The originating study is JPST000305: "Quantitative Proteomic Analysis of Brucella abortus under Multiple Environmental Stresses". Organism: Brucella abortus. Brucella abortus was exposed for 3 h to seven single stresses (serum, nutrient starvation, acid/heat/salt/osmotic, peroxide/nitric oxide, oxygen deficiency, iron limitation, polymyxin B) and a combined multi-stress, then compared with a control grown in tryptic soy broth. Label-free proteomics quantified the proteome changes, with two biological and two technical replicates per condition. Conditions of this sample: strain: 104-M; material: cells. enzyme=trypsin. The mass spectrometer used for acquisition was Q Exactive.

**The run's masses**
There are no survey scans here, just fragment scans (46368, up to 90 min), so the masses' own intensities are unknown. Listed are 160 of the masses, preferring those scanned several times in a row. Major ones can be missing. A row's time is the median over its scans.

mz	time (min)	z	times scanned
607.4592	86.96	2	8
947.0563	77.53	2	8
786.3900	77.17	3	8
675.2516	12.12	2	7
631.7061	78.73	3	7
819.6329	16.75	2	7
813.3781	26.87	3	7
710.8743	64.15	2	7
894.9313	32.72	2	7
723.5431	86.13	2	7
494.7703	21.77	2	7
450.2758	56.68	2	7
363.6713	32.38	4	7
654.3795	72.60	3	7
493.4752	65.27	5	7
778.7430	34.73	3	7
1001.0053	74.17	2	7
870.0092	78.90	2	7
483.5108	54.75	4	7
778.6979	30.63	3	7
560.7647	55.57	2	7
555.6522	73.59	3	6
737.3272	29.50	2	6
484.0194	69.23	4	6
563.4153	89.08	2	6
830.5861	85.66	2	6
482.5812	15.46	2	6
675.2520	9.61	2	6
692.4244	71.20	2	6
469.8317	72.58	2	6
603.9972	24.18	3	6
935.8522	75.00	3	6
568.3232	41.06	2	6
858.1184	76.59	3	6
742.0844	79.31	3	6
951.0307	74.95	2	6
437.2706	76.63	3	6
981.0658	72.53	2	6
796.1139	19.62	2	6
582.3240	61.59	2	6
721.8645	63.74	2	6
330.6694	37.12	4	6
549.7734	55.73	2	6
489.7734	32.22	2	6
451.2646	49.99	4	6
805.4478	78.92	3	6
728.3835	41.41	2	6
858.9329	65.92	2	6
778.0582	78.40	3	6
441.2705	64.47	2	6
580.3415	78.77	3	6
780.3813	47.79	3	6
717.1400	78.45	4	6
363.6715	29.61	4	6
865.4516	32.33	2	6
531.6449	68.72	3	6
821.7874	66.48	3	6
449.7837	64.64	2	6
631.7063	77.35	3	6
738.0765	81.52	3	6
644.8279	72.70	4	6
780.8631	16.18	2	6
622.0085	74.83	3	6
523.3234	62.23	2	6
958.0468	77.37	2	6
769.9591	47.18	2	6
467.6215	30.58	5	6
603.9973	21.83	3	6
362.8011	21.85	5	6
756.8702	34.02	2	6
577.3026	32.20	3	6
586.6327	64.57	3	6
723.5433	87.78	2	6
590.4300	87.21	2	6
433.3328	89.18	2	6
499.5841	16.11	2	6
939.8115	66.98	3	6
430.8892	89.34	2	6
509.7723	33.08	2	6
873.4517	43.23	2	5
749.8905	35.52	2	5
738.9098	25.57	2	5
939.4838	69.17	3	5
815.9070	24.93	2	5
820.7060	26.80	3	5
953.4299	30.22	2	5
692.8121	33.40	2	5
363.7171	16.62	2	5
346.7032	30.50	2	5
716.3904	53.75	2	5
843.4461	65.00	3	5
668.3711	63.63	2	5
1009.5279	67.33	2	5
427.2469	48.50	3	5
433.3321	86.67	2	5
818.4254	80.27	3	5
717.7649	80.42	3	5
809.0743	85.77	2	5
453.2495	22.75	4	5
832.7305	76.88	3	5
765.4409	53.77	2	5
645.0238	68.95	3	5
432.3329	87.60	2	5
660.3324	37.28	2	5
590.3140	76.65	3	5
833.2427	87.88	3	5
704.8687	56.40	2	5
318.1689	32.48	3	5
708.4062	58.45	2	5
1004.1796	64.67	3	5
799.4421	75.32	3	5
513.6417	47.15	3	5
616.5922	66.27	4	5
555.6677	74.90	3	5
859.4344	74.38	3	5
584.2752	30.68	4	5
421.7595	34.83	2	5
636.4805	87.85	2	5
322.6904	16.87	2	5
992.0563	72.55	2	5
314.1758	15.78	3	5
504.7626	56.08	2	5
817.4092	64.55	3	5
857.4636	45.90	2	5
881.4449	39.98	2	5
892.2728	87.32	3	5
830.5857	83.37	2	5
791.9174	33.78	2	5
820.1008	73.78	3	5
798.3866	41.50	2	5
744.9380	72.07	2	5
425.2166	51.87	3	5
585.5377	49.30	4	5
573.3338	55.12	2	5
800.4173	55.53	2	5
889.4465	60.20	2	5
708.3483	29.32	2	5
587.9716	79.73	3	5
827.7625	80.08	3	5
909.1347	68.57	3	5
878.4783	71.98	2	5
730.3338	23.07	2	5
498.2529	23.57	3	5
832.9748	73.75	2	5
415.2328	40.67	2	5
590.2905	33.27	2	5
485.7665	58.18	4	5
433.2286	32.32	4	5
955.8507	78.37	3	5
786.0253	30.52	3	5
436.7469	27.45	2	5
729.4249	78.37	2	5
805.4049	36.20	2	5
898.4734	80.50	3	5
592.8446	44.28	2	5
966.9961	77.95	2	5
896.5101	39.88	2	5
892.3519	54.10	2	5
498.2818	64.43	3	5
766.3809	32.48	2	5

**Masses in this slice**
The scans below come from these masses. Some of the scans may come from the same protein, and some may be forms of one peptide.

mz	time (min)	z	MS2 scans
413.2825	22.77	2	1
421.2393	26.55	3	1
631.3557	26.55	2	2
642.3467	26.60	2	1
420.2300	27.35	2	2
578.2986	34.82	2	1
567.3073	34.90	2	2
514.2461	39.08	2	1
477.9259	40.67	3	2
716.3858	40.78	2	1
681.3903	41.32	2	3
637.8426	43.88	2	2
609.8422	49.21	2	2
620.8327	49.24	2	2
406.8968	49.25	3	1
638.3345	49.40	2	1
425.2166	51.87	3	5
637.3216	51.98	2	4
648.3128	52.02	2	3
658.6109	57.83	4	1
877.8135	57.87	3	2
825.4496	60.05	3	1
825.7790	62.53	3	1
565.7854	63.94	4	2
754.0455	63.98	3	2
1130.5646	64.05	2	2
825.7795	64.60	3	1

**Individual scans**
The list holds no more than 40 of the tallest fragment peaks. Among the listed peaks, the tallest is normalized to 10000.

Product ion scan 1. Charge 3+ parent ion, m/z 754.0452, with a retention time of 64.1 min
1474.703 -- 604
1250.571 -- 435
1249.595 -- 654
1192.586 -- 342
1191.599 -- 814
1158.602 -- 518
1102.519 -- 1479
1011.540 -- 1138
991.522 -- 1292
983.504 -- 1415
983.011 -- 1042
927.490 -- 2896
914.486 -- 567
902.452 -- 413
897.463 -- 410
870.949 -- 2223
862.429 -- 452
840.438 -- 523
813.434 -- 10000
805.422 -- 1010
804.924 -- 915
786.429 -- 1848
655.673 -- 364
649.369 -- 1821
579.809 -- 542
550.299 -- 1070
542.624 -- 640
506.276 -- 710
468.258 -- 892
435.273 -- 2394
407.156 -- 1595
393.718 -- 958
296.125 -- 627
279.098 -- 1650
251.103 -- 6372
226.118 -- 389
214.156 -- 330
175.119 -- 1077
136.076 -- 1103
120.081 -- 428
Ions assigned: y1 +R at 175.119, y3 +FL at 435.273, y4 +D at 550.299, y5 +V at 649.369, y6 +H at 786.429, y6^2 at 393.718, y7 +Q at 914.486, y8 +P at 1011.540, y8^2 at 506.276, y9 +F at 1158.602, y9^2 at 579.809, y13^2 at 813.434, y14^2 +D at 870.949, y15^2 +L at 927.490, y16^2 +Q at 991.522, b2 +DY at 279.098, b3 +Q at 407.156, b9 at 1102.519, b10 +F at 1249.595, b12 +PQ at 1474.703, y7-NH3 at 897.463, y13-NH3^2 at 804.924, y14-NH3^2 at 862.429, y16-NH3^2 at 983.011, a2 at 251.103, PQ internal at 226.118, DPVR internal at 468.258, imm. F at 120.081, imm. Y at 136.076, y13-NH3^2 isotope at 805.422, y16-NH3^2 isotope at 983.504
Best candidate: DYQLDPVRDFPQHVDFLR
Certainty: 99%

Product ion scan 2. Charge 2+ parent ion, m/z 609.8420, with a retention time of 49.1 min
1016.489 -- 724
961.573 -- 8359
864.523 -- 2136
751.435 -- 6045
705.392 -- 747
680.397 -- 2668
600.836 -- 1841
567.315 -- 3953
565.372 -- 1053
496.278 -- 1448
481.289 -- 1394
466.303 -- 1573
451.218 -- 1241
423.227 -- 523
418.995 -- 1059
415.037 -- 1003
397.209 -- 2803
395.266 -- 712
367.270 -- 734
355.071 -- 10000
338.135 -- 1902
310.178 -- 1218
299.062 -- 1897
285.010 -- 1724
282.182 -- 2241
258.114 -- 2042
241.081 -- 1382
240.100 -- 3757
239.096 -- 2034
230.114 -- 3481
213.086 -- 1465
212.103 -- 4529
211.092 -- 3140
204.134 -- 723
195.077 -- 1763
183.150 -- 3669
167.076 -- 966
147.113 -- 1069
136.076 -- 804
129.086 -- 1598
Ions assigned: y1 +K at 147.113, y2 +Y at 310.178, y3 +S at 397.209, y4 +V at 496.278, y5 +A at 567.315, y6 +I at 680.397, y7 +A at 751.435, y8 +L at 864.523, y9 +P at 961.573, y9^2 at 481.289, b2-H2O at 240.100, b2-NH3 at 241.081, b3-NH3 at 338.135, b4-NH3 at 451.218, b7-H2O at 705.392, a2 at 230.114, precursor-H2O^2 at 600.836, PLA internal at 282.182, PLAI internal at 395.266, PLAIA internal at 466.303, PLAIAV internal at 565.372, imm. Y at 136.076
Best candidate: QEPLAIAVSYK
Certainty: 99%

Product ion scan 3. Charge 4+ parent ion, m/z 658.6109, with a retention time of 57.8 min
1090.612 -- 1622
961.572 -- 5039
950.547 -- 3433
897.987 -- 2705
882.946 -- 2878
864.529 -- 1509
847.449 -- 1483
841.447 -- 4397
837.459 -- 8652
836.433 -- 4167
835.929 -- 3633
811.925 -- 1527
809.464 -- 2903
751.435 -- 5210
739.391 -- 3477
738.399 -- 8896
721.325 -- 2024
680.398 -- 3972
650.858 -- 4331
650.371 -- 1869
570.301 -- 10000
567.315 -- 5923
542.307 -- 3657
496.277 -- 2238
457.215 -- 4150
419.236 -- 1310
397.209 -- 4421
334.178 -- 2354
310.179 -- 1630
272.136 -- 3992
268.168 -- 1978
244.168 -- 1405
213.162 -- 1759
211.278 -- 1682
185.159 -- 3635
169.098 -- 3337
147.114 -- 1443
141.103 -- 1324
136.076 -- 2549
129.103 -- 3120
Compared with scan 2, this peptide measures about 1412.75 Da heavier. Shared peaks include that scan's y2, y3, y4, y5, y6, y7, y8 and y9.
Ions assigned: y1 +K at 147.114, y2 +Y at 310.179, y3 +S at 397.209, y4 +V at 496.277, y5 +A at 567.315, y6 +I at 680.398, y7 +A at 751.435, y8 +L at 864.529, y9 +P at 961.572, y10 +E at 1090.612, y15^2 at 841.447, y16^2 +I at 897.987, b2 +RN[+0.9840] at 272.136, b4 +GQ at 457.215, b5 +I at 570.301, b6^2 +P at 334.178, b7 +A at 738.399, b8 +V at 837.459, b8^2 at 419.236, b9 +I at 950.547, b15^2 at 835.929, y1-H2O at 129.103, a5 at 542.307, a8 at 809.464, PA-CO internal at 141.103, PA internal at 169.098, VI internal at 213.162, PAV internal at 268.168, imm. Y at 136.076, b15^2 isotope at 836.433
Best candidate: RN[+0.9840]GQIPAVIYGDKQEPLAIAVSYK
Certainty: 99%

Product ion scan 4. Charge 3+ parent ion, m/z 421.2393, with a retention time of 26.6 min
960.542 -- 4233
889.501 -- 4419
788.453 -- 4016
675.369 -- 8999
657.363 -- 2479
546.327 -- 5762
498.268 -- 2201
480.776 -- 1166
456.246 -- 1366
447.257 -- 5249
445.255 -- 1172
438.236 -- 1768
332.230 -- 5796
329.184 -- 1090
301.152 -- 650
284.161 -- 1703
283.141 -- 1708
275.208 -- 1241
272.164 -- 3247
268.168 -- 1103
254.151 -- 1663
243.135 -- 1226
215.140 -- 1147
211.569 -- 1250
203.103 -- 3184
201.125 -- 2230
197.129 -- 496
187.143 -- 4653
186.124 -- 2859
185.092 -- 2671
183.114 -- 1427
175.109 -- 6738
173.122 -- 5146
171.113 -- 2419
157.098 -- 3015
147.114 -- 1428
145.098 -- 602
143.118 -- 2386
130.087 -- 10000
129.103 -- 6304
Ions assigned: y1 +K at 147.114, y2 +K at 275.208, y3 +G at 332.230, y4 +D at 447.257, y5 +V at 546.327, y6 +E at 675.369, y7 +I at 788.453, y8 +T at 889.501, y8^2 at 445.255, y9 +A at 960.542, y9^2 at 480.776, b2 +TT at 203.103, y1-H2O at 129.103, y1-NH3 at 130.087, y6-H2O at 657.363, y6-H2O^2 at 329.184, b2-H2O at 185.092, b3-H2O at 284.161, b5-H2O at 456.246, a2 at 175.109, VA-CO internal at 143.118, VA internal at 171.113, TV-H2O internal at 183.114, GK internal at 186.124, TI-CO internal at 187.143, TI-H2O internal at 197.129, TV internal at 201.125, TI internal at 215.140, IE internal at 243.135, TVA-H2O internal at 254.151, TVA internal at 272.164, DGK internal at 301.152
Best candidate: TTVATIEVDGKK
Certainty: 99%

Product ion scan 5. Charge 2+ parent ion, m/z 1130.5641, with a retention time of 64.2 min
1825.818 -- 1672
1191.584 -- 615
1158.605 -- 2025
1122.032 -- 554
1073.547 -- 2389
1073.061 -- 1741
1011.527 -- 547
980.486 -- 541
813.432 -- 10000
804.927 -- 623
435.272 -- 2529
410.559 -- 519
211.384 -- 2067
The same neutral mass as scan 1, in a different charge state and at about the same time. The peaks in common include that scan's y3, y8, y9 and y13^2.
Ions assigned: y3 +FLR at 435.272, y8 at 1011.527, y9 +F at 1158.605, y13^2 at 813.432, y17^2 at 1073.061, b15 at 1825.818, y13-NH3^2 at 804.927, precursor-NH3^2 at 1122.032
Best candidate: DYQLDPVRDFPQHVDFLR
Certainty: 90%

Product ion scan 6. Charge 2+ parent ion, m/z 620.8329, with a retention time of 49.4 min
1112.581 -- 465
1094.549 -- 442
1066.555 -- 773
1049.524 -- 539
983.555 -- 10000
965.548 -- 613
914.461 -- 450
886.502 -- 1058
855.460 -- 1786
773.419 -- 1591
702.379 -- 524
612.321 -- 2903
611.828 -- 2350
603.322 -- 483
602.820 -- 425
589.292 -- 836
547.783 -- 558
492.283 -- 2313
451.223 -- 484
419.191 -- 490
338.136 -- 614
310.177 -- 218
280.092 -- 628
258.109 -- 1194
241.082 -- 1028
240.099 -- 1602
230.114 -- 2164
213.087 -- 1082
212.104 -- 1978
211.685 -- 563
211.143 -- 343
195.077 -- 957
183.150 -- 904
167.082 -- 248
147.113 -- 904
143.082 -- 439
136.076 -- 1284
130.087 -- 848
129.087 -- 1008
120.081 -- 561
Ions assigned: no assignments
Best candidate: no peptide assigned

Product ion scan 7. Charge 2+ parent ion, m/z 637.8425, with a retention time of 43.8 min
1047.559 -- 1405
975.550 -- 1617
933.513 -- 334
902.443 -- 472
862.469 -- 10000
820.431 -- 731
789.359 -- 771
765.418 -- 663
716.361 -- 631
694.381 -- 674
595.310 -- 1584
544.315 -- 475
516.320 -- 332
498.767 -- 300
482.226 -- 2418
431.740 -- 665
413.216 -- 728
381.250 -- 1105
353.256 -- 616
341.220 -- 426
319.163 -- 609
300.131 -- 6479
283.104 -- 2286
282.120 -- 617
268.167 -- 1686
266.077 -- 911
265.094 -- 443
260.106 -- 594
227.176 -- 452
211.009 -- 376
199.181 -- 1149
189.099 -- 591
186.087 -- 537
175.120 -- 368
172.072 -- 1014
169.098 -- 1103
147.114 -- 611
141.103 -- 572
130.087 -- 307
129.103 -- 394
Ions assigned: y1 +K at 147.114, y3 +GD at 319.163, y4 +Y at 482.226, y5 +I at 595.310, y6 +V at 694.381, y7 +A at 765.418, y8 +P at 862.469, y8^2 at 431.740, y9 +I at 975.550, b2 +NG at 172.072, b3 +Q at 300.131, b4 +I at 413.216, y1-H2O at 129.103, y1-NH3 at 130.087, b3-H2O at 282.120, b3-NH3 at 283.104, PA-CO internal at 141.103, PA internal at 169.098, GQ internal at 186.087, PAV internal at 268.167, IPAV internal at 381.250, PAVIY internal at 544.315
Best candidate: NGQIPAVIYGDK
Certainty: 99%

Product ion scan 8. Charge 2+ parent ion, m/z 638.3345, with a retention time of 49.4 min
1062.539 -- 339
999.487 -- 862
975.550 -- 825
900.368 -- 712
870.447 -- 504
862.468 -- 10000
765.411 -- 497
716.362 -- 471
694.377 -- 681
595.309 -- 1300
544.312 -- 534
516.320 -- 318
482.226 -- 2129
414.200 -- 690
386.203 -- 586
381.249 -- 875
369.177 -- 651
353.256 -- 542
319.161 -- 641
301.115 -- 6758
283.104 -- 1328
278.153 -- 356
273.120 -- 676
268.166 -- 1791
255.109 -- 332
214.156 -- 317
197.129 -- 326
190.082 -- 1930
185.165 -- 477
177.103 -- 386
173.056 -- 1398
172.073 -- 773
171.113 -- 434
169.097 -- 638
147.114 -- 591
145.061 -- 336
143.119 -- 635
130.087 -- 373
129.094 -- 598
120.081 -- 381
Relative to scan 7, this peptide measures about 0.98 Da heavier. The peaks in common include scan 7's y1, y3, y4, y5, y6, y7, y8 and y9. Shifted by that mass: that scan's b2 to 173.056, b3 to 301.115, b4 to 414.200.
Ions assigned: y1 +K at 147.114, y3 +GD at 319.161, y4 +Y at 482.226, y5 +I at 595.309, y6 +V at 694.377, y7 +A at 765.411, y8 +P at 862.468, y9 +I at 975.550, b2 +N[+0.9840]G at 173.056, b3 +Q at 301.115, b4 +I at 414.200, y1-NH3 at 130.087, b3-H2O at 283.104, a2 at 145.061, a3 at 273.120, a4 at 386.203, AV-CO internal at 143.119, PA internal at 169.097, AV internal at 171.113, PAV internal at 268.166, IPAV internal at 381.249, PAVIY internal at 544.312
Best candidate: N[+0.9840]GQIPAVIYGDK
Certainty: 98%

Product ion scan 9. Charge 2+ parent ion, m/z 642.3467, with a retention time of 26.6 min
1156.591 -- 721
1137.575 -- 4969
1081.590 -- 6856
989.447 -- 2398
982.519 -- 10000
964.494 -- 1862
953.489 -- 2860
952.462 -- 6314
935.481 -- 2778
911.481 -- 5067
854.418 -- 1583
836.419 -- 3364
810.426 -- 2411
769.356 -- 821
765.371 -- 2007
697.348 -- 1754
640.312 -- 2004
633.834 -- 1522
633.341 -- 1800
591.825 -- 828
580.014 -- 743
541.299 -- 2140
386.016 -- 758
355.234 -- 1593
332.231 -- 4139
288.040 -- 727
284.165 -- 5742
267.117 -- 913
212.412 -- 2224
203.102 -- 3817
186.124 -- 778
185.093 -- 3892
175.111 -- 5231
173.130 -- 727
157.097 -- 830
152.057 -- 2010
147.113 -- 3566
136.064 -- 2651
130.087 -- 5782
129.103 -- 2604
Relative to scan 4, this peptide measures about 21.98 Da heavier. The peaks in common include scan 4's b2, y1 and y3. Moved by the same mass: that scan's y6 to 697.348, y7 to 810.426, y8 to 911.481, y9 to 982.519.
Ions assigned: y1 +K at 147.113, y3 +GK at 332.231, y6 +EVD[+21.9819] at 697.348, y7 +I at 810.426, y8 +T at 911.481, y9 +A at 982.519, y10 +V at 1081.590, y10^2 at 541.299, y11^2 +T at 591.825, b2 +TT at 203.102, b9 at 952.462, b11 +GK at 1137.575, y1-H2O at 129.103, y1-NH3 at 130.087, y9-H2O at 964.494, b2-H2O at 185.093, b3-H2O at 284.165, a2 at 175.111, precursor-H2O^2 at 633.341, precursor-NH3^2 at 633.834, GK internal at 186.124
Best candidate: TTVATIEVDGKK with a sodium ion in place of a proton (+21.982 Da) (unlocalised)
Certainty: 90%

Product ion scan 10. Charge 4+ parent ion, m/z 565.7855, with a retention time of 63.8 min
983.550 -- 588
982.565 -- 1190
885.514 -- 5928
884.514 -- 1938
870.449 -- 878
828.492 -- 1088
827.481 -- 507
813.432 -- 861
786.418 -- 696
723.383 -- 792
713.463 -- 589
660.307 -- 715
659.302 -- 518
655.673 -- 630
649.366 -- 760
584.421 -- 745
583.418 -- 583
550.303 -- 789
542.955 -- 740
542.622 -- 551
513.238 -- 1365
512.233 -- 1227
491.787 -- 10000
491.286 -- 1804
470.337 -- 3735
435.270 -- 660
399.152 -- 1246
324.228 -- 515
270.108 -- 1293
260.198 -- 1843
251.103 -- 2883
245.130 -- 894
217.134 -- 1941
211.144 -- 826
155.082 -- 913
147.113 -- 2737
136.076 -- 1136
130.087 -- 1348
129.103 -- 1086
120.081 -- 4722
The same neutral mass as scan 1, at another charge and at about the same time. Shared peaks include that scan's y3, y4, y5, y6 and y13^2.
Ions assigned: y3 +FLR at 435.270, y4 +D at 550.303, y5 +V at 649.366, y6 +H at 786.418, y13^2 at 813.432, y13^3 at 542.622, a2 at 251.103, imm. F at 120.081, imm. Y at 136.076, y13^3 isotope at 542.955
Best candidate: DYQLDPVRDFPQHVDFLR
Certainty: 90%

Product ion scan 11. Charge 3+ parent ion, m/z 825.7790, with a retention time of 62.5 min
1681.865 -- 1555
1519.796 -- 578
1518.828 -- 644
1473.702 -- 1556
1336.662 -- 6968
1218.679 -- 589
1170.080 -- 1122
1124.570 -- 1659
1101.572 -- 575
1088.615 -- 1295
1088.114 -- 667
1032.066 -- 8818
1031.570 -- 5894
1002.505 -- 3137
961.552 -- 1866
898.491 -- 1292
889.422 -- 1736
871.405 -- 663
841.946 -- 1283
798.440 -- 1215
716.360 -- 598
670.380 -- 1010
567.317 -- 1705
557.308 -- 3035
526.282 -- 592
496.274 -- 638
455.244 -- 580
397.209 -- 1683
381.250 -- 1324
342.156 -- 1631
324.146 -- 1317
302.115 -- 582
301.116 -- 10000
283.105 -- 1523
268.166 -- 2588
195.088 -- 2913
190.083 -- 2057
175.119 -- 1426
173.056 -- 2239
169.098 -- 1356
Compared with scan 3, this peptide measures about 156.10 Da lighter. The peaks in common include scan 3's y3, y4 and y5. Moved by the same mass: scan 3's b4 to 301.116 (b3 here).
Ions assigned: y3 +SYK at 397.209, y4 +V at 496.274, y5 +A at 567.317, y11 at 1218.679, y14 +GDK at 1518.828, y19^2 at 1031.570, y20^2 +I at 1088.114, b2 +N[+0.9840]G at 173.056, b3 +Q at 301.116, b3-H2O at 283.105, PAV internal at 268.166, IPAV internal at 381.250, y19^2 isotope at 1032.066, y20^2 isotope at 1088.615
Best candidate: N[+0.9840]GQIPAVIYGDKQEPLAIAVSYK
Certainty: 85%
Also possible: anything else (15%)

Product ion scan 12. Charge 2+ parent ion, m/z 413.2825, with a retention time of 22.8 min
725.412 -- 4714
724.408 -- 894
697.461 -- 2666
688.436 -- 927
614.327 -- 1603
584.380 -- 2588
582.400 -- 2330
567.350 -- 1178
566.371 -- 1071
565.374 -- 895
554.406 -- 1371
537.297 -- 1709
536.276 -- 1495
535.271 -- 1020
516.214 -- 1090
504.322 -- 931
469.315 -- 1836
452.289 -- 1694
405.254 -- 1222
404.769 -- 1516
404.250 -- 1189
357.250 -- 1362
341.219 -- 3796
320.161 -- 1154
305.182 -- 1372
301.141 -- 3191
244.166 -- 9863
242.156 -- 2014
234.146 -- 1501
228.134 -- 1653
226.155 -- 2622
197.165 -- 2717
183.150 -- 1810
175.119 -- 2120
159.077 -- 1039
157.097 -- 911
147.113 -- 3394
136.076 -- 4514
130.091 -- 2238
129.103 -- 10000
Ions assigned: y1 +K at 147.113, y2 +P at 244.166, y3 +L at 357.250, y5 +QV at 584.380, y6 +I at 697.461, b4 at 469.315, b5 +L at 582.400, y1-H2O at 129.103, y5-NH3 at 567.350, b4-NH3 at 452.289, b4-H2O^2 at 226.155, b5-NH3 at 565.374, a5 at 554.406, precursor-NH3^2 at 404.769, IQV internal at 341.219
Best candidate: KIQVLPK
Certainty: 99%

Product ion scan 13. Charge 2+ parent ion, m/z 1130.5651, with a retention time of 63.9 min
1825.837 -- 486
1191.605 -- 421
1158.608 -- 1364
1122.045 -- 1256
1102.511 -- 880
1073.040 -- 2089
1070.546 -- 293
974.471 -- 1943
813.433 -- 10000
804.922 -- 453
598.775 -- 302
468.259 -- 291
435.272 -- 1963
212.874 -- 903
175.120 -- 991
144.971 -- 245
Same neutral mass as scan 1, at another charge and at about the same time. The peaks in common include scan 1's b9, y1, y3, y9 and y13^2.
Ions assigned: y1 +R at 175.120, y3 +FL at 435.272, y9 at 1158.608, y13^2 at 813.433, y17^2 at 1073.040, b9 at 1102.511, b15 at 1825.837, y13-NH3^2 at 804.922, precursor-NH3^2 at 1122.045, DPVR internal at 468.259
Best candidate: DYQLDPVRDFPQHVDFLR
Certainty: 90%

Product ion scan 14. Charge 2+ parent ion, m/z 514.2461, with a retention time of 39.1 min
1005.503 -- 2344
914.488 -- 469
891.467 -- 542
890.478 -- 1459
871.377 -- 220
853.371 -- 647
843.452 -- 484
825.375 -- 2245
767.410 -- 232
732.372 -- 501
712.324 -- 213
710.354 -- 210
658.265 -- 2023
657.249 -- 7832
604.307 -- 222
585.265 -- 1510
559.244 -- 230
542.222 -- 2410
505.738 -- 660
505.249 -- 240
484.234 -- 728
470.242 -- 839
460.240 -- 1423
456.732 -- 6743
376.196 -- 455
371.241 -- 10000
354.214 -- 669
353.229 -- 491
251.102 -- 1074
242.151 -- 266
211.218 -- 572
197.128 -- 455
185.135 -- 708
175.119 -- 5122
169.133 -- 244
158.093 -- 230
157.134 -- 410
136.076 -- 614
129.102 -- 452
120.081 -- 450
Ions assigned: y1 +R at 175.119, y3 +PV at 371.241, y7 at 890.478, b4 at 542.222, b5 +D at 657.249, b7 +PV at 853.371, y1-NH3 at 158.093, y3-H2O at 353.229, y3-NH3 at 354.214, a7 at 825.375, PV-CO internal at 169.133, PV internal at 197.128, QL internal at 242.151, imm. Y at 136.076
Best candidate: DYQLDPVR, carrying a sodium ion in place of a proton (+21.982 Da) at an undetermined site
Certainty: 80%
Also possible: anything else (20%)

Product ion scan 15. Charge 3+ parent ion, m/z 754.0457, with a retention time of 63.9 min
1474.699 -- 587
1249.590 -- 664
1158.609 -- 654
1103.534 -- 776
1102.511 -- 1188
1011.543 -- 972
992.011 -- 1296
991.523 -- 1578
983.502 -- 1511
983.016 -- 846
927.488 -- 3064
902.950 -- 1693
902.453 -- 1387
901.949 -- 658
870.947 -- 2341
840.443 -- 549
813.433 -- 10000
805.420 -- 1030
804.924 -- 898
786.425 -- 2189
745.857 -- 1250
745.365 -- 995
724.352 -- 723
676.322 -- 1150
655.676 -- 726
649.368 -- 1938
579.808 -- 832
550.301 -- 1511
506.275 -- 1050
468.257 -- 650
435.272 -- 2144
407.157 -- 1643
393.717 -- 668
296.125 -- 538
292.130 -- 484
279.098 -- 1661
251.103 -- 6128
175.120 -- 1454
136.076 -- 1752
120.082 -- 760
Same neutral mass as scan 13, in a different charge state and at about the same time. Shared peaks include that scan's b9, y1, y3, y9 and y13^2.
Ions assigned: y1 +R at 175.120, y3 +FL at 435.272, y4 +D at 550.301, y5 +V at 649.368, y6 +H at 786.425, y6^2 at 393.717, y8 +PQ at 1011.543, y8^2 at 506.275, y9 +F at 1158.609, y9^2 at 579.808, y13^2 at 813.433, y14^2 +D at 870.947, y15^2 +L at 927.488, y16^2 +Q at 991.523, b2 +DY at 279.098, b3 +Q at 407.157, b9 at 1102.511, b10 +F at 1249.590, b12 +PQ at 1474.699, y13-NH3^2 at 804.924, a2 at 251.103, YQ internal at 292.130, DPVR internal at 468.257, imm. F at 120.082, imm. Y at 136.076, y13-NH3^2 isotope at 805.420
Best candidate: DYQLDPVRDFPQHVDFLR
Certainty: 99%

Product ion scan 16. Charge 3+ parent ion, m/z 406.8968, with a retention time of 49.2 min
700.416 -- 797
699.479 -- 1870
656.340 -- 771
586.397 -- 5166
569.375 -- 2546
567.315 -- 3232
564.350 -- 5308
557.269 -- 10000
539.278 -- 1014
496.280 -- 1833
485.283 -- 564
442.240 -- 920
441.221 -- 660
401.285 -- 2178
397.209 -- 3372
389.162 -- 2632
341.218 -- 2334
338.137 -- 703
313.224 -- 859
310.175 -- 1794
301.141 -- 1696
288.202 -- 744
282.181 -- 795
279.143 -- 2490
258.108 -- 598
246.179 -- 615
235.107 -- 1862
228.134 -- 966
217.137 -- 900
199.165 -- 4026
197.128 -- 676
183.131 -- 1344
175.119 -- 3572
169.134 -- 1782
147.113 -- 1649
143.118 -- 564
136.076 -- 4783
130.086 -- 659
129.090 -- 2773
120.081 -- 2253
Same neutral mass as scan 2, in a different charge state and at about the same time. The peaks in common include that scan's y1, y2, y3, y4 and y5.
Ions assigned: y1 +K at 147.113, y2 +Y at 310.175, y3 +S at 397.209, y4 +V at 496.280, y5 +A at 567.315, b2 +QE at 258.108, b5 +PLA at 539.278, y1-NH3 at 130.086, b3-NH3 at 338.137, PLA internal at 282.181, imm. Y at 136.076
Best candidate: QEPLAIAVSYK
Certainty: 99%
Likely co-fragmented peptide: RGIDDVYLLR [z=3] - y1 at 175.119, y2 at 288.202, y3 at 401.285, b4 at 442.240, b5 at 557.269, y4 at 564.350, b6 at 656.340

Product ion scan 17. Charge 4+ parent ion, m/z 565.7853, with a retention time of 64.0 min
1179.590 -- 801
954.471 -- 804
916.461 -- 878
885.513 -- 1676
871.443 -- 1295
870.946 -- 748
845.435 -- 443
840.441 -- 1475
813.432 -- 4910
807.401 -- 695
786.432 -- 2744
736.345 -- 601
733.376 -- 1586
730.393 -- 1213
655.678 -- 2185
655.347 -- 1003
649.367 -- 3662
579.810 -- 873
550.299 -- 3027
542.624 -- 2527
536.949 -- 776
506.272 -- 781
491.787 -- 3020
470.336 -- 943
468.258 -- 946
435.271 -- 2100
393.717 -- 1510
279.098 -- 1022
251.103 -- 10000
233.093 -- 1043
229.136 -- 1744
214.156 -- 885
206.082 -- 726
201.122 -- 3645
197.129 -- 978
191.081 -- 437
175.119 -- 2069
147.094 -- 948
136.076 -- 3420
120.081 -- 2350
The same precursor as scan 10 and at about the same time. Shared peaks include that scan's y3, y4, y5, y6, y13^2 and y13^3.
Ions assigned: y1 +R at 175.119, y3 +FL at 435.271, y4 +D at 550.299, y5 +V at 649.367, y6 +H at 786.432, y6^2 at 393.717, y8^2 +PQ at 506.272, y9^2 +F at 579.810, y13^2 at 813.432, y13^3 at 542.624, y14^2 +D at 870.946, b2 +DY at 279.098, a2 at 251.103, PV internal at 197.129, DPVR internal at 468.258, imm. F at 120.081, imm. Y at 136.076, y14^2 isotope at 871.443
Best candidate: DYQLDPVRDFPQHVDFLR
Certainty: 99%

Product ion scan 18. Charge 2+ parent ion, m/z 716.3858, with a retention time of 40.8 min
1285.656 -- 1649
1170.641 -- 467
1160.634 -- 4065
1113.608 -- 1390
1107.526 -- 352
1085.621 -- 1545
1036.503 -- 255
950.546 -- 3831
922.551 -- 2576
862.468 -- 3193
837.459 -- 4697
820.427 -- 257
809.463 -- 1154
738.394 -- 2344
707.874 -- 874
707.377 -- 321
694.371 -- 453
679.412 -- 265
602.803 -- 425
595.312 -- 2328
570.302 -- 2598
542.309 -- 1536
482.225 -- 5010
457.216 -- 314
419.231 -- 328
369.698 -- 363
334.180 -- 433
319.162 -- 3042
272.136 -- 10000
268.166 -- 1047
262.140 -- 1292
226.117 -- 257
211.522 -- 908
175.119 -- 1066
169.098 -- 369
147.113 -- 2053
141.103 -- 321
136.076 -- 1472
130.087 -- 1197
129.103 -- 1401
Compared with scan 8, the neutral mass is about 156.10 Da heavier. Recurring here: that scan's y1, y3, y4, y5 and y8. Shifted by that mass: that scan's b3 to 457.216 (b4 here), b4 to 570.302 (b5 here).
Ions assigned: y1 +K at 147.113, y2 +D at 262.140, y3 +G at 319.162, y4 +Y at 482.225, y5 +I at 595.312, y8 +PAV at 862.468, y11 +GQI at 1160.634, b2 +RN[+0.9840] at 272.136, b4 +GQ at 457.216, b5 +I at 570.302, b6^2 +P at 334.180, b7 +A at 738.394, b7^2 at 369.698, b8 +V at 837.459, b8^2 at 419.231, b9 +I at 950.546, b10 +Y at 1113.608, b12 +GD at 1285.656, y1-H2O at 129.103, y1-NH3 at 130.087, b8-NH3 at 820.427, a5 at 542.309, a8 at 809.463, a9 at 922.551, precursor-H2O^2 at 707.377, precursor-NH3^2 at 707.874, PA-CO internal at 141.103, PA internal at 169.098, PAV internal at 268.166, imm. Y at 136.076
Best candidate: RN[+0.9840]GQIPAVIYGDK
Certainty: 99%

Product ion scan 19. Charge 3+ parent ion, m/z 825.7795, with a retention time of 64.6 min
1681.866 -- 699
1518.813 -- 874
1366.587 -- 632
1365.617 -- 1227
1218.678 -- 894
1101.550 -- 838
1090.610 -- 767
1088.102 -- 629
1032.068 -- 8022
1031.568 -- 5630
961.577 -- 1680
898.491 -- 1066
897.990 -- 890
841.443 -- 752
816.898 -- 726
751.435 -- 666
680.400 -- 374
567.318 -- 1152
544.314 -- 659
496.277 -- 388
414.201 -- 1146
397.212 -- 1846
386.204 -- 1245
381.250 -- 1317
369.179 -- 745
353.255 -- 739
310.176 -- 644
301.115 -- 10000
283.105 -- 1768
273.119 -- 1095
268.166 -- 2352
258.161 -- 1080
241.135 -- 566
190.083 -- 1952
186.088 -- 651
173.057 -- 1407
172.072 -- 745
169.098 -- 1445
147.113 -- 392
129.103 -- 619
Same precursor as scan 11, but 2 min later. Shared peaks include that scan's b3, y3, y4, y5, y11, y14, y19^2 and y20^2.
Ions assigned: y1 +K at 147.113, y2 +Y at 310.176, y3 +S at 397.212, y4 +V at 496.277, y5 +A at 567.318, y6 +I at 680.400, y7 +A at 751.435, y9 +PL at 961.577, y10 +E at 1090.610, y11 +Q at 1218.678, y14 +GDK at 1518.813, y15 +Y at 1681.866, y15^2 at 841.443, y16^2 +I at 897.990, y19^2 +PAV at 1031.568, y20^2 +I at 1088.102, b2 +N[+0.9840]G at 173.057, b3 +Q at 301.115, b4 +I at 414.201, y1-H2O at 129.103, b3-H2O at 283.105, a3 at 273.119, a4 at 386.204, PA internal at 169.098, GQ internal at 186.088, PAV internal at 268.166, IPAV internal at 381.250, PAVIY internal at 544.314, y16^2 isotope at 898.491, y19^2 isotope at 1032.068
Best candidate: N[+0.9840]GQIPAVIYGDKQEPLAIAVSYK
Certainty: 95%

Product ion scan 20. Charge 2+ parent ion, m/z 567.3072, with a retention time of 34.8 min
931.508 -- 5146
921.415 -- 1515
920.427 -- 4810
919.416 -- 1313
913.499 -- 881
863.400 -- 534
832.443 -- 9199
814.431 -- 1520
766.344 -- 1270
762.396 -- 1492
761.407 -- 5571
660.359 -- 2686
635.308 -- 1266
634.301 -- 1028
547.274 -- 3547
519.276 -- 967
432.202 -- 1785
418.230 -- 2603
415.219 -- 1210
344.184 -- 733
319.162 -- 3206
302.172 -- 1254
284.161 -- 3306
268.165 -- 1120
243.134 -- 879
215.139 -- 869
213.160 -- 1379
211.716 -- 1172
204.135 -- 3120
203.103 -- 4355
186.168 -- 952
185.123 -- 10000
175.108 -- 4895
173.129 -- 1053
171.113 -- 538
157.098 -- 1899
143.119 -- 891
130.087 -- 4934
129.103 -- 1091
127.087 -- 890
Compared with scan 4, this peptide measures about 128.10 Da lighter. Recurring here: scan 4's b2. Shifted by that mass: scan 4's y3 to 204.135 (y2 here), y4 to 319.162 (y3 here), y5 to 418.230 (y4 here), y6 to 547.274 (y5 here), y7 to 660.359 (y6 here).
Ions assigned: y2 +GK at 204.135, y3 +D at 319.162, y4 +V at 418.230, y5 +E at 547.274, y6 +I at 660.359, y7 +T at 761.407, y8 +A at 832.443, y9 +V at 931.508, b2 +TT at 203.103, b3 +V at 302.172, y1-H2O at 129.103, y1-NH3 at 130.087, y8-H2O at 814.431, y9-H2O at 913.499, b3-H2O at 284.161, a2 at 175.108, VA-CO internal at 143.119, VA internal at 171.113, TI internal at 215.139, IE internal at 243.134, TIE internal at 344.184, ATIE internal at 415.219
Best candidate: TTVATIEVDGK
Certainty: 99%

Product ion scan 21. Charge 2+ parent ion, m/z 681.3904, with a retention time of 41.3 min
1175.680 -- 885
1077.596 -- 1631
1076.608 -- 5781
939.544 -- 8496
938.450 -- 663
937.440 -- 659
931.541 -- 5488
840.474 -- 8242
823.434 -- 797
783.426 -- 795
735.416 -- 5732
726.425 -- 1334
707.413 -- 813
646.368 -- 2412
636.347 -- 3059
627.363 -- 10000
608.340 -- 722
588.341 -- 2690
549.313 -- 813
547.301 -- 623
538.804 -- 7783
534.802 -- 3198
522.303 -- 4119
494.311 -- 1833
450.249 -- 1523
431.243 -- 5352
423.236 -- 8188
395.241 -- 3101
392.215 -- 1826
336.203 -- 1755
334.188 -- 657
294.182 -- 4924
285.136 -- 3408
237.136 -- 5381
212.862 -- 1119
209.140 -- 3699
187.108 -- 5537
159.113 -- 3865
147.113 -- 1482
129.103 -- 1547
Ions assigned: y1 +K at 147.113, y2 +F at 294.182, y3 +H at 431.243, y5 +PV at 627.363, y6 +V at 726.425, y7 +N at 840.474, y8 +V at 939.544, y9 +H at 1076.608, y9^2 at 538.804, y10 +V at 1175.680, y10^2 at 588.341, b2 +SV at 187.108, b4 +VH at 423.236, b5 +V at 522.303, b6 +N at 636.347, b7 +V at 735.416, b9 +PV at 931.541, b10^2 +H at 534.802, b11^2 +F at 608.340, y1-H2O at 129.103, a2 at 159.113, a4 at 395.241, a5 at 494.311, VH-CO internal at 209.140, VH internal at 237.136, HF internal at 285.136, PVH internal at 334.188, VVH internal at 336.203, VHVN internal at 450.249
Best candidate: SVVHVNVPVHFK
Certainty: 99%

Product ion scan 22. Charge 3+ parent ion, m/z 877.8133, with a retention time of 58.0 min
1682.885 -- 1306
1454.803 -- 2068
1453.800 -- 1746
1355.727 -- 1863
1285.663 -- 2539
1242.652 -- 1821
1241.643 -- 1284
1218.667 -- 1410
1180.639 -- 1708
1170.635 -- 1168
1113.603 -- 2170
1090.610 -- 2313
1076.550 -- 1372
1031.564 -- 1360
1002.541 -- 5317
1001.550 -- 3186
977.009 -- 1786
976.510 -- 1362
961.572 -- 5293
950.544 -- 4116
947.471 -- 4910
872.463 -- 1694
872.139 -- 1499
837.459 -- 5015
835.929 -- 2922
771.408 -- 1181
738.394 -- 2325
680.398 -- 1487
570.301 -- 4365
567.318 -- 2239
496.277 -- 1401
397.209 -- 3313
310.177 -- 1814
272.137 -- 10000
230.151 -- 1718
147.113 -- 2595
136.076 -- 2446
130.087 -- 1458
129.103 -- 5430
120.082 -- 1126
The same neutral mass as scan 3, at another charge and at about the same time. Shared peaks include that scan's y1, y2, y3, y4, y5, y6, y9 and y10.
Ions assigned: y1 +K at 147.113, y2 +Y at 310.177, y3 +S at 397.209, y4 +V at 496.277, y5 +A at 567.318, y6 +I at 680.398, y9 +PLA at 961.572, y10 +E at 1090.610, y11 +Q at 1218.667, y19^2 at 1031.564, y22^2 +GQI at 1180.639, b2 +RN[+0.9840] at 272.137, b5 +GQI at 570.301, b7 +PA at 738.394, b8 +V at 837.459, b9 +I at 950.544, b10 +Y at 1113.603, b11 +G at 1170.635, b12 +D at 1285.663, b14^2 +KQ at 771.408, b15^2 +E at 835.929, b18^2 +PLA at 976.510, y1-H2O at 129.103, y1-NH3 at 130.087, precursor-NH3^3 at 872.139, imm. Y at 136.076, b18^2 isotope at 977.009
Best candidate: RN[+0.9840]GQIPAVIYGDKQEPLAIAVSYK
Certainty: 98%

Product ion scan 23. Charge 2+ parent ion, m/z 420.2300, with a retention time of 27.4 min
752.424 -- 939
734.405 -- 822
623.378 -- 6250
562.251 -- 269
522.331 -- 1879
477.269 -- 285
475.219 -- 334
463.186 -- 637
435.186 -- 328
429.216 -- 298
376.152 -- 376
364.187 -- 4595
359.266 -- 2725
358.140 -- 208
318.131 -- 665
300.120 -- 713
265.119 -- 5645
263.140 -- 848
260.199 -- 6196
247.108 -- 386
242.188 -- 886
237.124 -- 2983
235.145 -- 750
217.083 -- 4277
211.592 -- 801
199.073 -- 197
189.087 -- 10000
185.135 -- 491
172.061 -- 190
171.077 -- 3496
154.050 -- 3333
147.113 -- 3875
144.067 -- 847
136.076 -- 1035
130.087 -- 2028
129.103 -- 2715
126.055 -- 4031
Ions assigned: y1 +K at 147.113, y2 +L at 260.199, y3 +V at 359.266, y4 +Y at 522.331, y5 +T at 623.378, y6 +E at 752.424, b2 +SE at 217.083, b3 +T at 318.131, y1-H2O at 129.103, y1-NH3 at 130.087, y2-H2O at 242.188, y6-H2O at 734.405, b2-H2O at 199.073, b3-H2O at 300.120, b4-H2O at 463.186, b5-H2O at 562.251, a2 at 189.087, YV-CO internal at 235.145, TY-CO internal at 237.124, TY-H2O internal at 247.108, YV internal at 263.140, TY internal at 265.119, TYV internal at 364.187, imm. Y at 136.076
Best candidate: SETYVLK
Certainty: 99%

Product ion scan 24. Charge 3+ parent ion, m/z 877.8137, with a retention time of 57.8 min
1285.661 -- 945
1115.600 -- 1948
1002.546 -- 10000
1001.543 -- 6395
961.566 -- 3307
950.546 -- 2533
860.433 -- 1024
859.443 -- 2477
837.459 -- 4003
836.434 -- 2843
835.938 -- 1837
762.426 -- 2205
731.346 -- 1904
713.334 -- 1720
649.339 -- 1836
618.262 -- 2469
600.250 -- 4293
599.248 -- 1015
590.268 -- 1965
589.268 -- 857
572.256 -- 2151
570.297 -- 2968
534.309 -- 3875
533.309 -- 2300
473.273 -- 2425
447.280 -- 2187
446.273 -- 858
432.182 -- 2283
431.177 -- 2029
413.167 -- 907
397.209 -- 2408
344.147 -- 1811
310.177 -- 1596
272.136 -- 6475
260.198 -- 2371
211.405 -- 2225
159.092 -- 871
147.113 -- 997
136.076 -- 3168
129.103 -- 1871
The same precursor as scan 22 and at about the same time. Recurring here: scan 22's b8, b9, b12, b15^2, y1, y2, y3 and y9.
Ions assigned: y1 +K at 147.113, y2 +Y at 310.177, y3 +S at 397.209, y9 at 961.566, b2 +RN[+0.9840] at 272.136, b5 +GQI at 570.297, b8 +PAV at 837.459, b9 +I at 950.546, b12 +YGD at 1285.661, b15^2 +KQE at 835.938, y1-H2O at 129.103, b6-H2O at 649.339, imm. Y at 136.076, b15^2 isotope at 836.434
Best candidate: RN[+0.9840]GQIPAVIYGDKQEPLAIAVSYK
Certainty: 90%

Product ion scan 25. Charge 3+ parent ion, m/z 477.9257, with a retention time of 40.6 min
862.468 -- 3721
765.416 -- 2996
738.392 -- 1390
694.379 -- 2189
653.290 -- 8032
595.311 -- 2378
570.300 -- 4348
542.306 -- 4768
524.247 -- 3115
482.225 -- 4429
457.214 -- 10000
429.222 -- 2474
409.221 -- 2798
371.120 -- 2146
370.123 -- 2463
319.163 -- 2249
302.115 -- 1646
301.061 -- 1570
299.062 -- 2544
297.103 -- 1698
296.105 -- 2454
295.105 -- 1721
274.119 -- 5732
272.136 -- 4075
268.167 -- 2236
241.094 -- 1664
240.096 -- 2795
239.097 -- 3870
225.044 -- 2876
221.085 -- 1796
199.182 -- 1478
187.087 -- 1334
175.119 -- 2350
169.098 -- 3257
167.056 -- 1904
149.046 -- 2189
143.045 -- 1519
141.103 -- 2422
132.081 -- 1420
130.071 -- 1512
The same neutral mass as scan 18, in a different charge state and at about the same time. Shared peaks include scan 18's b2, b4, b5, b7, y3, y4, y5 and y8.
Ions assigned: y3 +GDK at 319.163, y4 +Y at 482.225, y5 +I at 595.311, y6 +V at 694.379, y7 +A at 765.416, y8 +P at 862.468, b2 +RN[+0.9840] at 272.136, b4 +GQ at 457.214, b5 +I at 570.300, b7 +PA at 738.392, a4 at 429.222, a5 at 542.306, PAV internal at 268.167
Best candidate: RN[+0.9840]GQIPAVIYGDK
Certainty: 98%

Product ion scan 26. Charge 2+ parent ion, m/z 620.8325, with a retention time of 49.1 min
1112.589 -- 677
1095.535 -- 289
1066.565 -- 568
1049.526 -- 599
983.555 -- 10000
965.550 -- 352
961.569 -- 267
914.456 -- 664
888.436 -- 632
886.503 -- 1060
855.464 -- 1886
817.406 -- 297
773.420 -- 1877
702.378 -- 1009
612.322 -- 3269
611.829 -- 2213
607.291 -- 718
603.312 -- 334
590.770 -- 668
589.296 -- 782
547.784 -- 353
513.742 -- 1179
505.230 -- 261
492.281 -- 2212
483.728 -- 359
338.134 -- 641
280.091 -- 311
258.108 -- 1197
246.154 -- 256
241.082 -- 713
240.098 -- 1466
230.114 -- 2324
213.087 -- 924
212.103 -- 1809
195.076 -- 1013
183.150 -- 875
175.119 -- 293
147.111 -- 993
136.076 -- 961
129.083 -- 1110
Ions assigned: no assignments
Best candidate: no peptide assigned

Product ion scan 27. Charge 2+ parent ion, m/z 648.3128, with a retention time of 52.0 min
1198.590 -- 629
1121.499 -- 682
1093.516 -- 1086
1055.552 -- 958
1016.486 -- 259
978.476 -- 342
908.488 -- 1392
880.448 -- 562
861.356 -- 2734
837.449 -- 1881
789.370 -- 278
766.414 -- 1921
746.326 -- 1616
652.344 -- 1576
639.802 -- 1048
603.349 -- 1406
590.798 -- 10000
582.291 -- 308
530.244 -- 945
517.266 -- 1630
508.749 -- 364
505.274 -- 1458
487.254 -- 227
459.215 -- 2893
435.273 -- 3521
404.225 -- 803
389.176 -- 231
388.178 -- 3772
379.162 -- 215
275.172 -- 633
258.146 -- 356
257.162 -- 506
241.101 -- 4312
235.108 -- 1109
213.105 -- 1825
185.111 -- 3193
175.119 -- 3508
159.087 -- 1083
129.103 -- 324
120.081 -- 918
Ions assigned: no assignments
Best candidate: not identified

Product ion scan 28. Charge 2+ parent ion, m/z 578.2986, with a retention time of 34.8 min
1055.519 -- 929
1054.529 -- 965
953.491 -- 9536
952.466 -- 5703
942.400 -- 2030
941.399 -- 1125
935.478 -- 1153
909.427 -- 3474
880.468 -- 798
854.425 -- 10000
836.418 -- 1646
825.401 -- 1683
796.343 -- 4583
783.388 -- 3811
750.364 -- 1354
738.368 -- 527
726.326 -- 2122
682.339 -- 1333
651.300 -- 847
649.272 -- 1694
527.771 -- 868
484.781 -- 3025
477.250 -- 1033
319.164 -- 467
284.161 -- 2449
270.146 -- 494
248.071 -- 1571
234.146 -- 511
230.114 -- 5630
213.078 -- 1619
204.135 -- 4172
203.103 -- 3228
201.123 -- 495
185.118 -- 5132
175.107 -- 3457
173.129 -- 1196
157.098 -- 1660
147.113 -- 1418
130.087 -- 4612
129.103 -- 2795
Compared with scan 20, this peptide measures about 21.98 Da heavier. Recurring here: that scan's b2, y2 and y3. Shifted by that mass: scan 20's y6 to 682.339, y7 to 783.388, y8 to 854.425, y9 to 953.491.
Ions assigned: y1 +K at 147.113, y2 +G at 204.135, y3 +D at 319.164, y6 +IE[+21.9819]V at 682.339, y7 +T at 783.388, y8 +A at 854.425, y9 +V at 953.491, y9^2 at 477.250, y10^2 +T at 527.771, b2 +TT at 203.103, b7 at 738.368, b9 +VD at 952.466, y1-H2O at 129.103, y1-NH3 at 130.087, y8-H2O at 836.418, y9-H2O at 935.478, b3-H2O at 284.161, a2 at 175.107, TV-CO internal at 173.129, TV internal at 201.123
Best candidate: TTVATIEVDGK plus a sodium ion in place of a proton (+21.982 Da), site not determined
Certainty: 90%

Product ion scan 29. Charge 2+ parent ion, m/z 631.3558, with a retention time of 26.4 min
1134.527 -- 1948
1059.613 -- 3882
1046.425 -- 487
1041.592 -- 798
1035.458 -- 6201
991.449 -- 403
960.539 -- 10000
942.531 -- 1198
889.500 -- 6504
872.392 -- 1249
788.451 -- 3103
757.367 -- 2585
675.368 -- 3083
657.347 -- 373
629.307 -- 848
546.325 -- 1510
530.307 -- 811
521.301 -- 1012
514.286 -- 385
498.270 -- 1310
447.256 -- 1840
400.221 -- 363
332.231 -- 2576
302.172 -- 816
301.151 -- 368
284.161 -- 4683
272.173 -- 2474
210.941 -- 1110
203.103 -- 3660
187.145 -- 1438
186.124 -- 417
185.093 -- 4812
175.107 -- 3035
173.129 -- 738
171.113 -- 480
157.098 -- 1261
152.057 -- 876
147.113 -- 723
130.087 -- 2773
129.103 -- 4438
The same neutral mass as scan 4, in a different charge state and at about the same time. Recurring here: that scan's y1, y3, y4, y5, y6, y7, y8 and y9.
Ions assigned: y1 +K at 147.113, y3 +GK at 332.231, y4 +D at 447.256, y5 +V at 546.325, y6 +E at 675.368, y7 +I at 788.451, y8 +T at 889.500, y9 +A at 960.539, y10 +V at 1059.613, y10^2 at 530.307, b2 +TT at 203.103, b3 +V at 302.172, y1-H2O at 129.103, y1-NH3 at 130.087, y9-H2O at 942.531, y10-H2O at 1041.592, y10-H2O^2 at 521.301, b2-H2O at 185.093, b3-H2O at 284.161, a2 at 175.107, VA internal at 171.113, GK internal at 186.124, DGK internal at 301.151, VDGK internal at 400.221
Best candidate: TTVATIEVDGKK
Certainty: 99%

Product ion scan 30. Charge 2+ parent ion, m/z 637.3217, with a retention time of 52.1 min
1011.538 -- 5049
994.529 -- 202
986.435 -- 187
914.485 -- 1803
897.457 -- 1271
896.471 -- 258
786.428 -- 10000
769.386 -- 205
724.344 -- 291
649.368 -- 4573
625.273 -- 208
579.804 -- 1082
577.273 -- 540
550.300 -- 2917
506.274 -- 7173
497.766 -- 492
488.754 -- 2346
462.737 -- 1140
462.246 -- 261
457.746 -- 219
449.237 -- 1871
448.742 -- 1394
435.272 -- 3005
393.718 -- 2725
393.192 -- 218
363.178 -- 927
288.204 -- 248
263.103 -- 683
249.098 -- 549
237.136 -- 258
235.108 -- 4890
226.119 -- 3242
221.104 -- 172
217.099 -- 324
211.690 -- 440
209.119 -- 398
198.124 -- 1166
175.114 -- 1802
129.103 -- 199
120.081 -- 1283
Relative to scan 17, the neutral mass is about 986.48 Da lighter. Shared peaks include that scan's y3, y4, y5, y6, y6^2, y8^2 and y9^2.
Ions assigned: y2 +LR at 288.204, y3 +F at 435.272, y4 +D at 550.300, y5 +V at 649.368, y6 +H at 786.428, y6^2 at 393.718, y7 +Q at 914.485, y7^2 at 457.746, y8 +P at 1011.538, y8^2 at 506.274, y9^2 +F at 579.804, b2 +DF at 263.103, b5 +PQH at 625.273, b6 +V at 724.344, b8 +DF at 986.435, y7-H2O at 896.471, y7-NH3 at 897.457, y7-H2O^2 at 448.742, y7-NH3^2 at 449.237, a2 at 235.108, PQ-CO internal at 198.124, PQ internal at 226.119, HV internal at 237.136, PQH internal at 363.178, PQHV internal at 462.246, PQHVD internal at 577.273, imm. F at 120.081
Best candidate: DFPQHVDFLR
Certainty: 99%

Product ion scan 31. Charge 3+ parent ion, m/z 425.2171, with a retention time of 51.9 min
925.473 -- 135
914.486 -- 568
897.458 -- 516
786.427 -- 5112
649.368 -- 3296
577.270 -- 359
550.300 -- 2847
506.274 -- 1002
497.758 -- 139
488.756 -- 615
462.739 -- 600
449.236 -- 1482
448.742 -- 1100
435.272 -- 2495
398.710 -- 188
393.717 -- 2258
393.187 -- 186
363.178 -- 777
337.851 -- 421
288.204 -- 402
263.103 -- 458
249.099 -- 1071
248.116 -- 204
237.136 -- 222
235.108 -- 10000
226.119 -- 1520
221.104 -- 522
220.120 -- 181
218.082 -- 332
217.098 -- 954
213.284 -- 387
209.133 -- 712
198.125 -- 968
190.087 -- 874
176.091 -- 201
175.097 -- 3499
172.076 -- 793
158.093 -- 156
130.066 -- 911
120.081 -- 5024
Same neutral mass as scan 30, in a different charge state and at about the same time. Shared peaks include scan 30's y2, y3, y4, y5, y6, y6^2, y7 and y8^2.
Ions assigned: y2 +LR at 288.204, y3 +F at 435.272, y4 +D at 550.300, y5 +V at 649.368, y6 +H at 786.427, y6^2 at 393.717, y7 +Q at 914.486, y8^2 +P at 506.274, y8^3 at 337.851, b2 +DF at 263.103, y1-NH3 at 158.093, y7-NH3 at 897.458, y7-H2O^2 at 448.742, y7-NH3^2 at 449.236, y8-NH3^2 at 497.758, a2 at 235.108, PQ-CO internal at 198.125, PQ internal at 226.119, HV internal at 237.136, PQH internal at 363.178, PQHVD internal at 577.270, imm. F at 120.081
Best candidate: DFPQHVDFLR
Certainty: 99%

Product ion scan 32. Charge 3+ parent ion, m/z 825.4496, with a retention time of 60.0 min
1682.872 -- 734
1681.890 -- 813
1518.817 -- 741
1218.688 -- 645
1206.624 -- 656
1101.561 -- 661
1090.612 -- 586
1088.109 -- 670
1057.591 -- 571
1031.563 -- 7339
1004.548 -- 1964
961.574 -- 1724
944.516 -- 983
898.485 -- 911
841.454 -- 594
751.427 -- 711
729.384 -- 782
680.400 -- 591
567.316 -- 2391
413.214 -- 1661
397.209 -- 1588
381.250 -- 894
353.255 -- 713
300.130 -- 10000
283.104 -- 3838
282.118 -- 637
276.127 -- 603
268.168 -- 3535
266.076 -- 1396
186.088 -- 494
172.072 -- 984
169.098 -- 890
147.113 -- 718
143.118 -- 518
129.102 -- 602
Compared with scan 11, this peptide measures about 0.99 Da lighter. The peaks in common include scan 11's y3, y5, y11, y14, y19^2 and y20^2. Moved by the same mass: scan 11's b2 to 172.072, b3 to 300.130.
Ions assigned: y1 +K at 147.113, y3 +SY at 397.209, y5 +AV at 567.316, y6 +I at 680.400, y7 +A at 751.427, y9 +PL at 961.574, y10 +E at 1090.612, y11 +Q at 1218.688, y14 +GDK at 1518.817, y15 +Y at 1681.890, y15^2 at 841.454, y19^2 at 1031.563, y20^2 +I at 1088.109, b2 +NG at 172.072, b3 +Q at 300.130, b4 +I at 413.214, y1-H2O at 129.102, b3-H2O at 282.118, b3-NH3 at 283.104, PA internal at 169.098, GQ internal at 186.088, PAV internal at 268.168, IPAV internal at 381.250
Best candidate: NGQIPAVIYGDKQEPLAIAVSYK
Certainty: 99%

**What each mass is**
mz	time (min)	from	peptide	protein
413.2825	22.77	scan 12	KIQVLPK	rplY
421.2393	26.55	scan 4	TTVATIEVDGKK	rplY
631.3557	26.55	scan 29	TTVATIEVDGKK	rplY
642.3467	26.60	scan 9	TTVATIEVDGKK + a sodium ion in place of a proton (+21.982 Da) (site open)	rplY
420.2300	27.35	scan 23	SETYVLK	rplY
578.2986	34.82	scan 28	TTVATIEVDGK with a sodium ion in place of a proton (+21.982 Da); the site is not settled	rplY
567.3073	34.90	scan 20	TTVATIEVDGK	rplY
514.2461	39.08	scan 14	DYQLDPVR plus a sodium ion in place of a proton (+21.982 Da), site not determined (uncertain)	rplY, if the peptide is right
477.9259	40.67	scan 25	RN[+0.9840]GQIPAVIYGDK	rplY
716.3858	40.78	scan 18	RN[+0.9840]GQIPAVIYGDK	rplY
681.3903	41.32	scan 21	SVVHVNVPVHFK	rplY
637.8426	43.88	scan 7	NGQIPAVIYGDK	rplY
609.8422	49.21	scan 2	QEPLAIAVSYK	rplY
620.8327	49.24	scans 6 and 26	unknown	-
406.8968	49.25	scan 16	QEPLAIAVSYK	rplY
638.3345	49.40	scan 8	N[+0.9840]GQIPAVIYGDK	rplY
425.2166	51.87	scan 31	DFPQHVDFLR	rplY
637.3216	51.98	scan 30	DFPQHVDFLR	rplY
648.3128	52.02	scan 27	unknown	-
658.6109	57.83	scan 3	RN[+0.9840]GQIPAVIYGDKQEPLAIAVSYK	rplY
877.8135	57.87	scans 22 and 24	RN[+0.9840]GQIPAVIYGDKQEPLAIAVSYK	rplY
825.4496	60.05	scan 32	NGQIPAVIYGDKQEPLAIAVSYK	rplY
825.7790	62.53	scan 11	N[+0.9840]GQIPAVIYGDKQEPLAIAVSYK	rplY
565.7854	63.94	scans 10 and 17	DYQLDPVRDFPQHVDFLR	rplY
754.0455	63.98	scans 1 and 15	DYQLDPVRDFPQHVDFLR	rplY
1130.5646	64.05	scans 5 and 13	DYQLDPVRDFPQHVDFLR	rplY
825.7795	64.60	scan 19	N[+0.9840]GQIPAVIYGDKQEPLAIAVSYK	rplY

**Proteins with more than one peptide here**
- Scans 1, 2, 3, 4, 5, 7, 8, 9, 10, 11, 12, 13, 15, 16, 17, 18, 19, 20, 21, 22, 23, 24, 25, 28, 29, 30, 31 and 32: 12 peptides of Large ribosomal subunit protein bL25 (rplY, Q57BY2). These scans cover residues 2-8, 25-48, 61-96 and 101-112 of its 207 residues. Scan 14 may belong here too.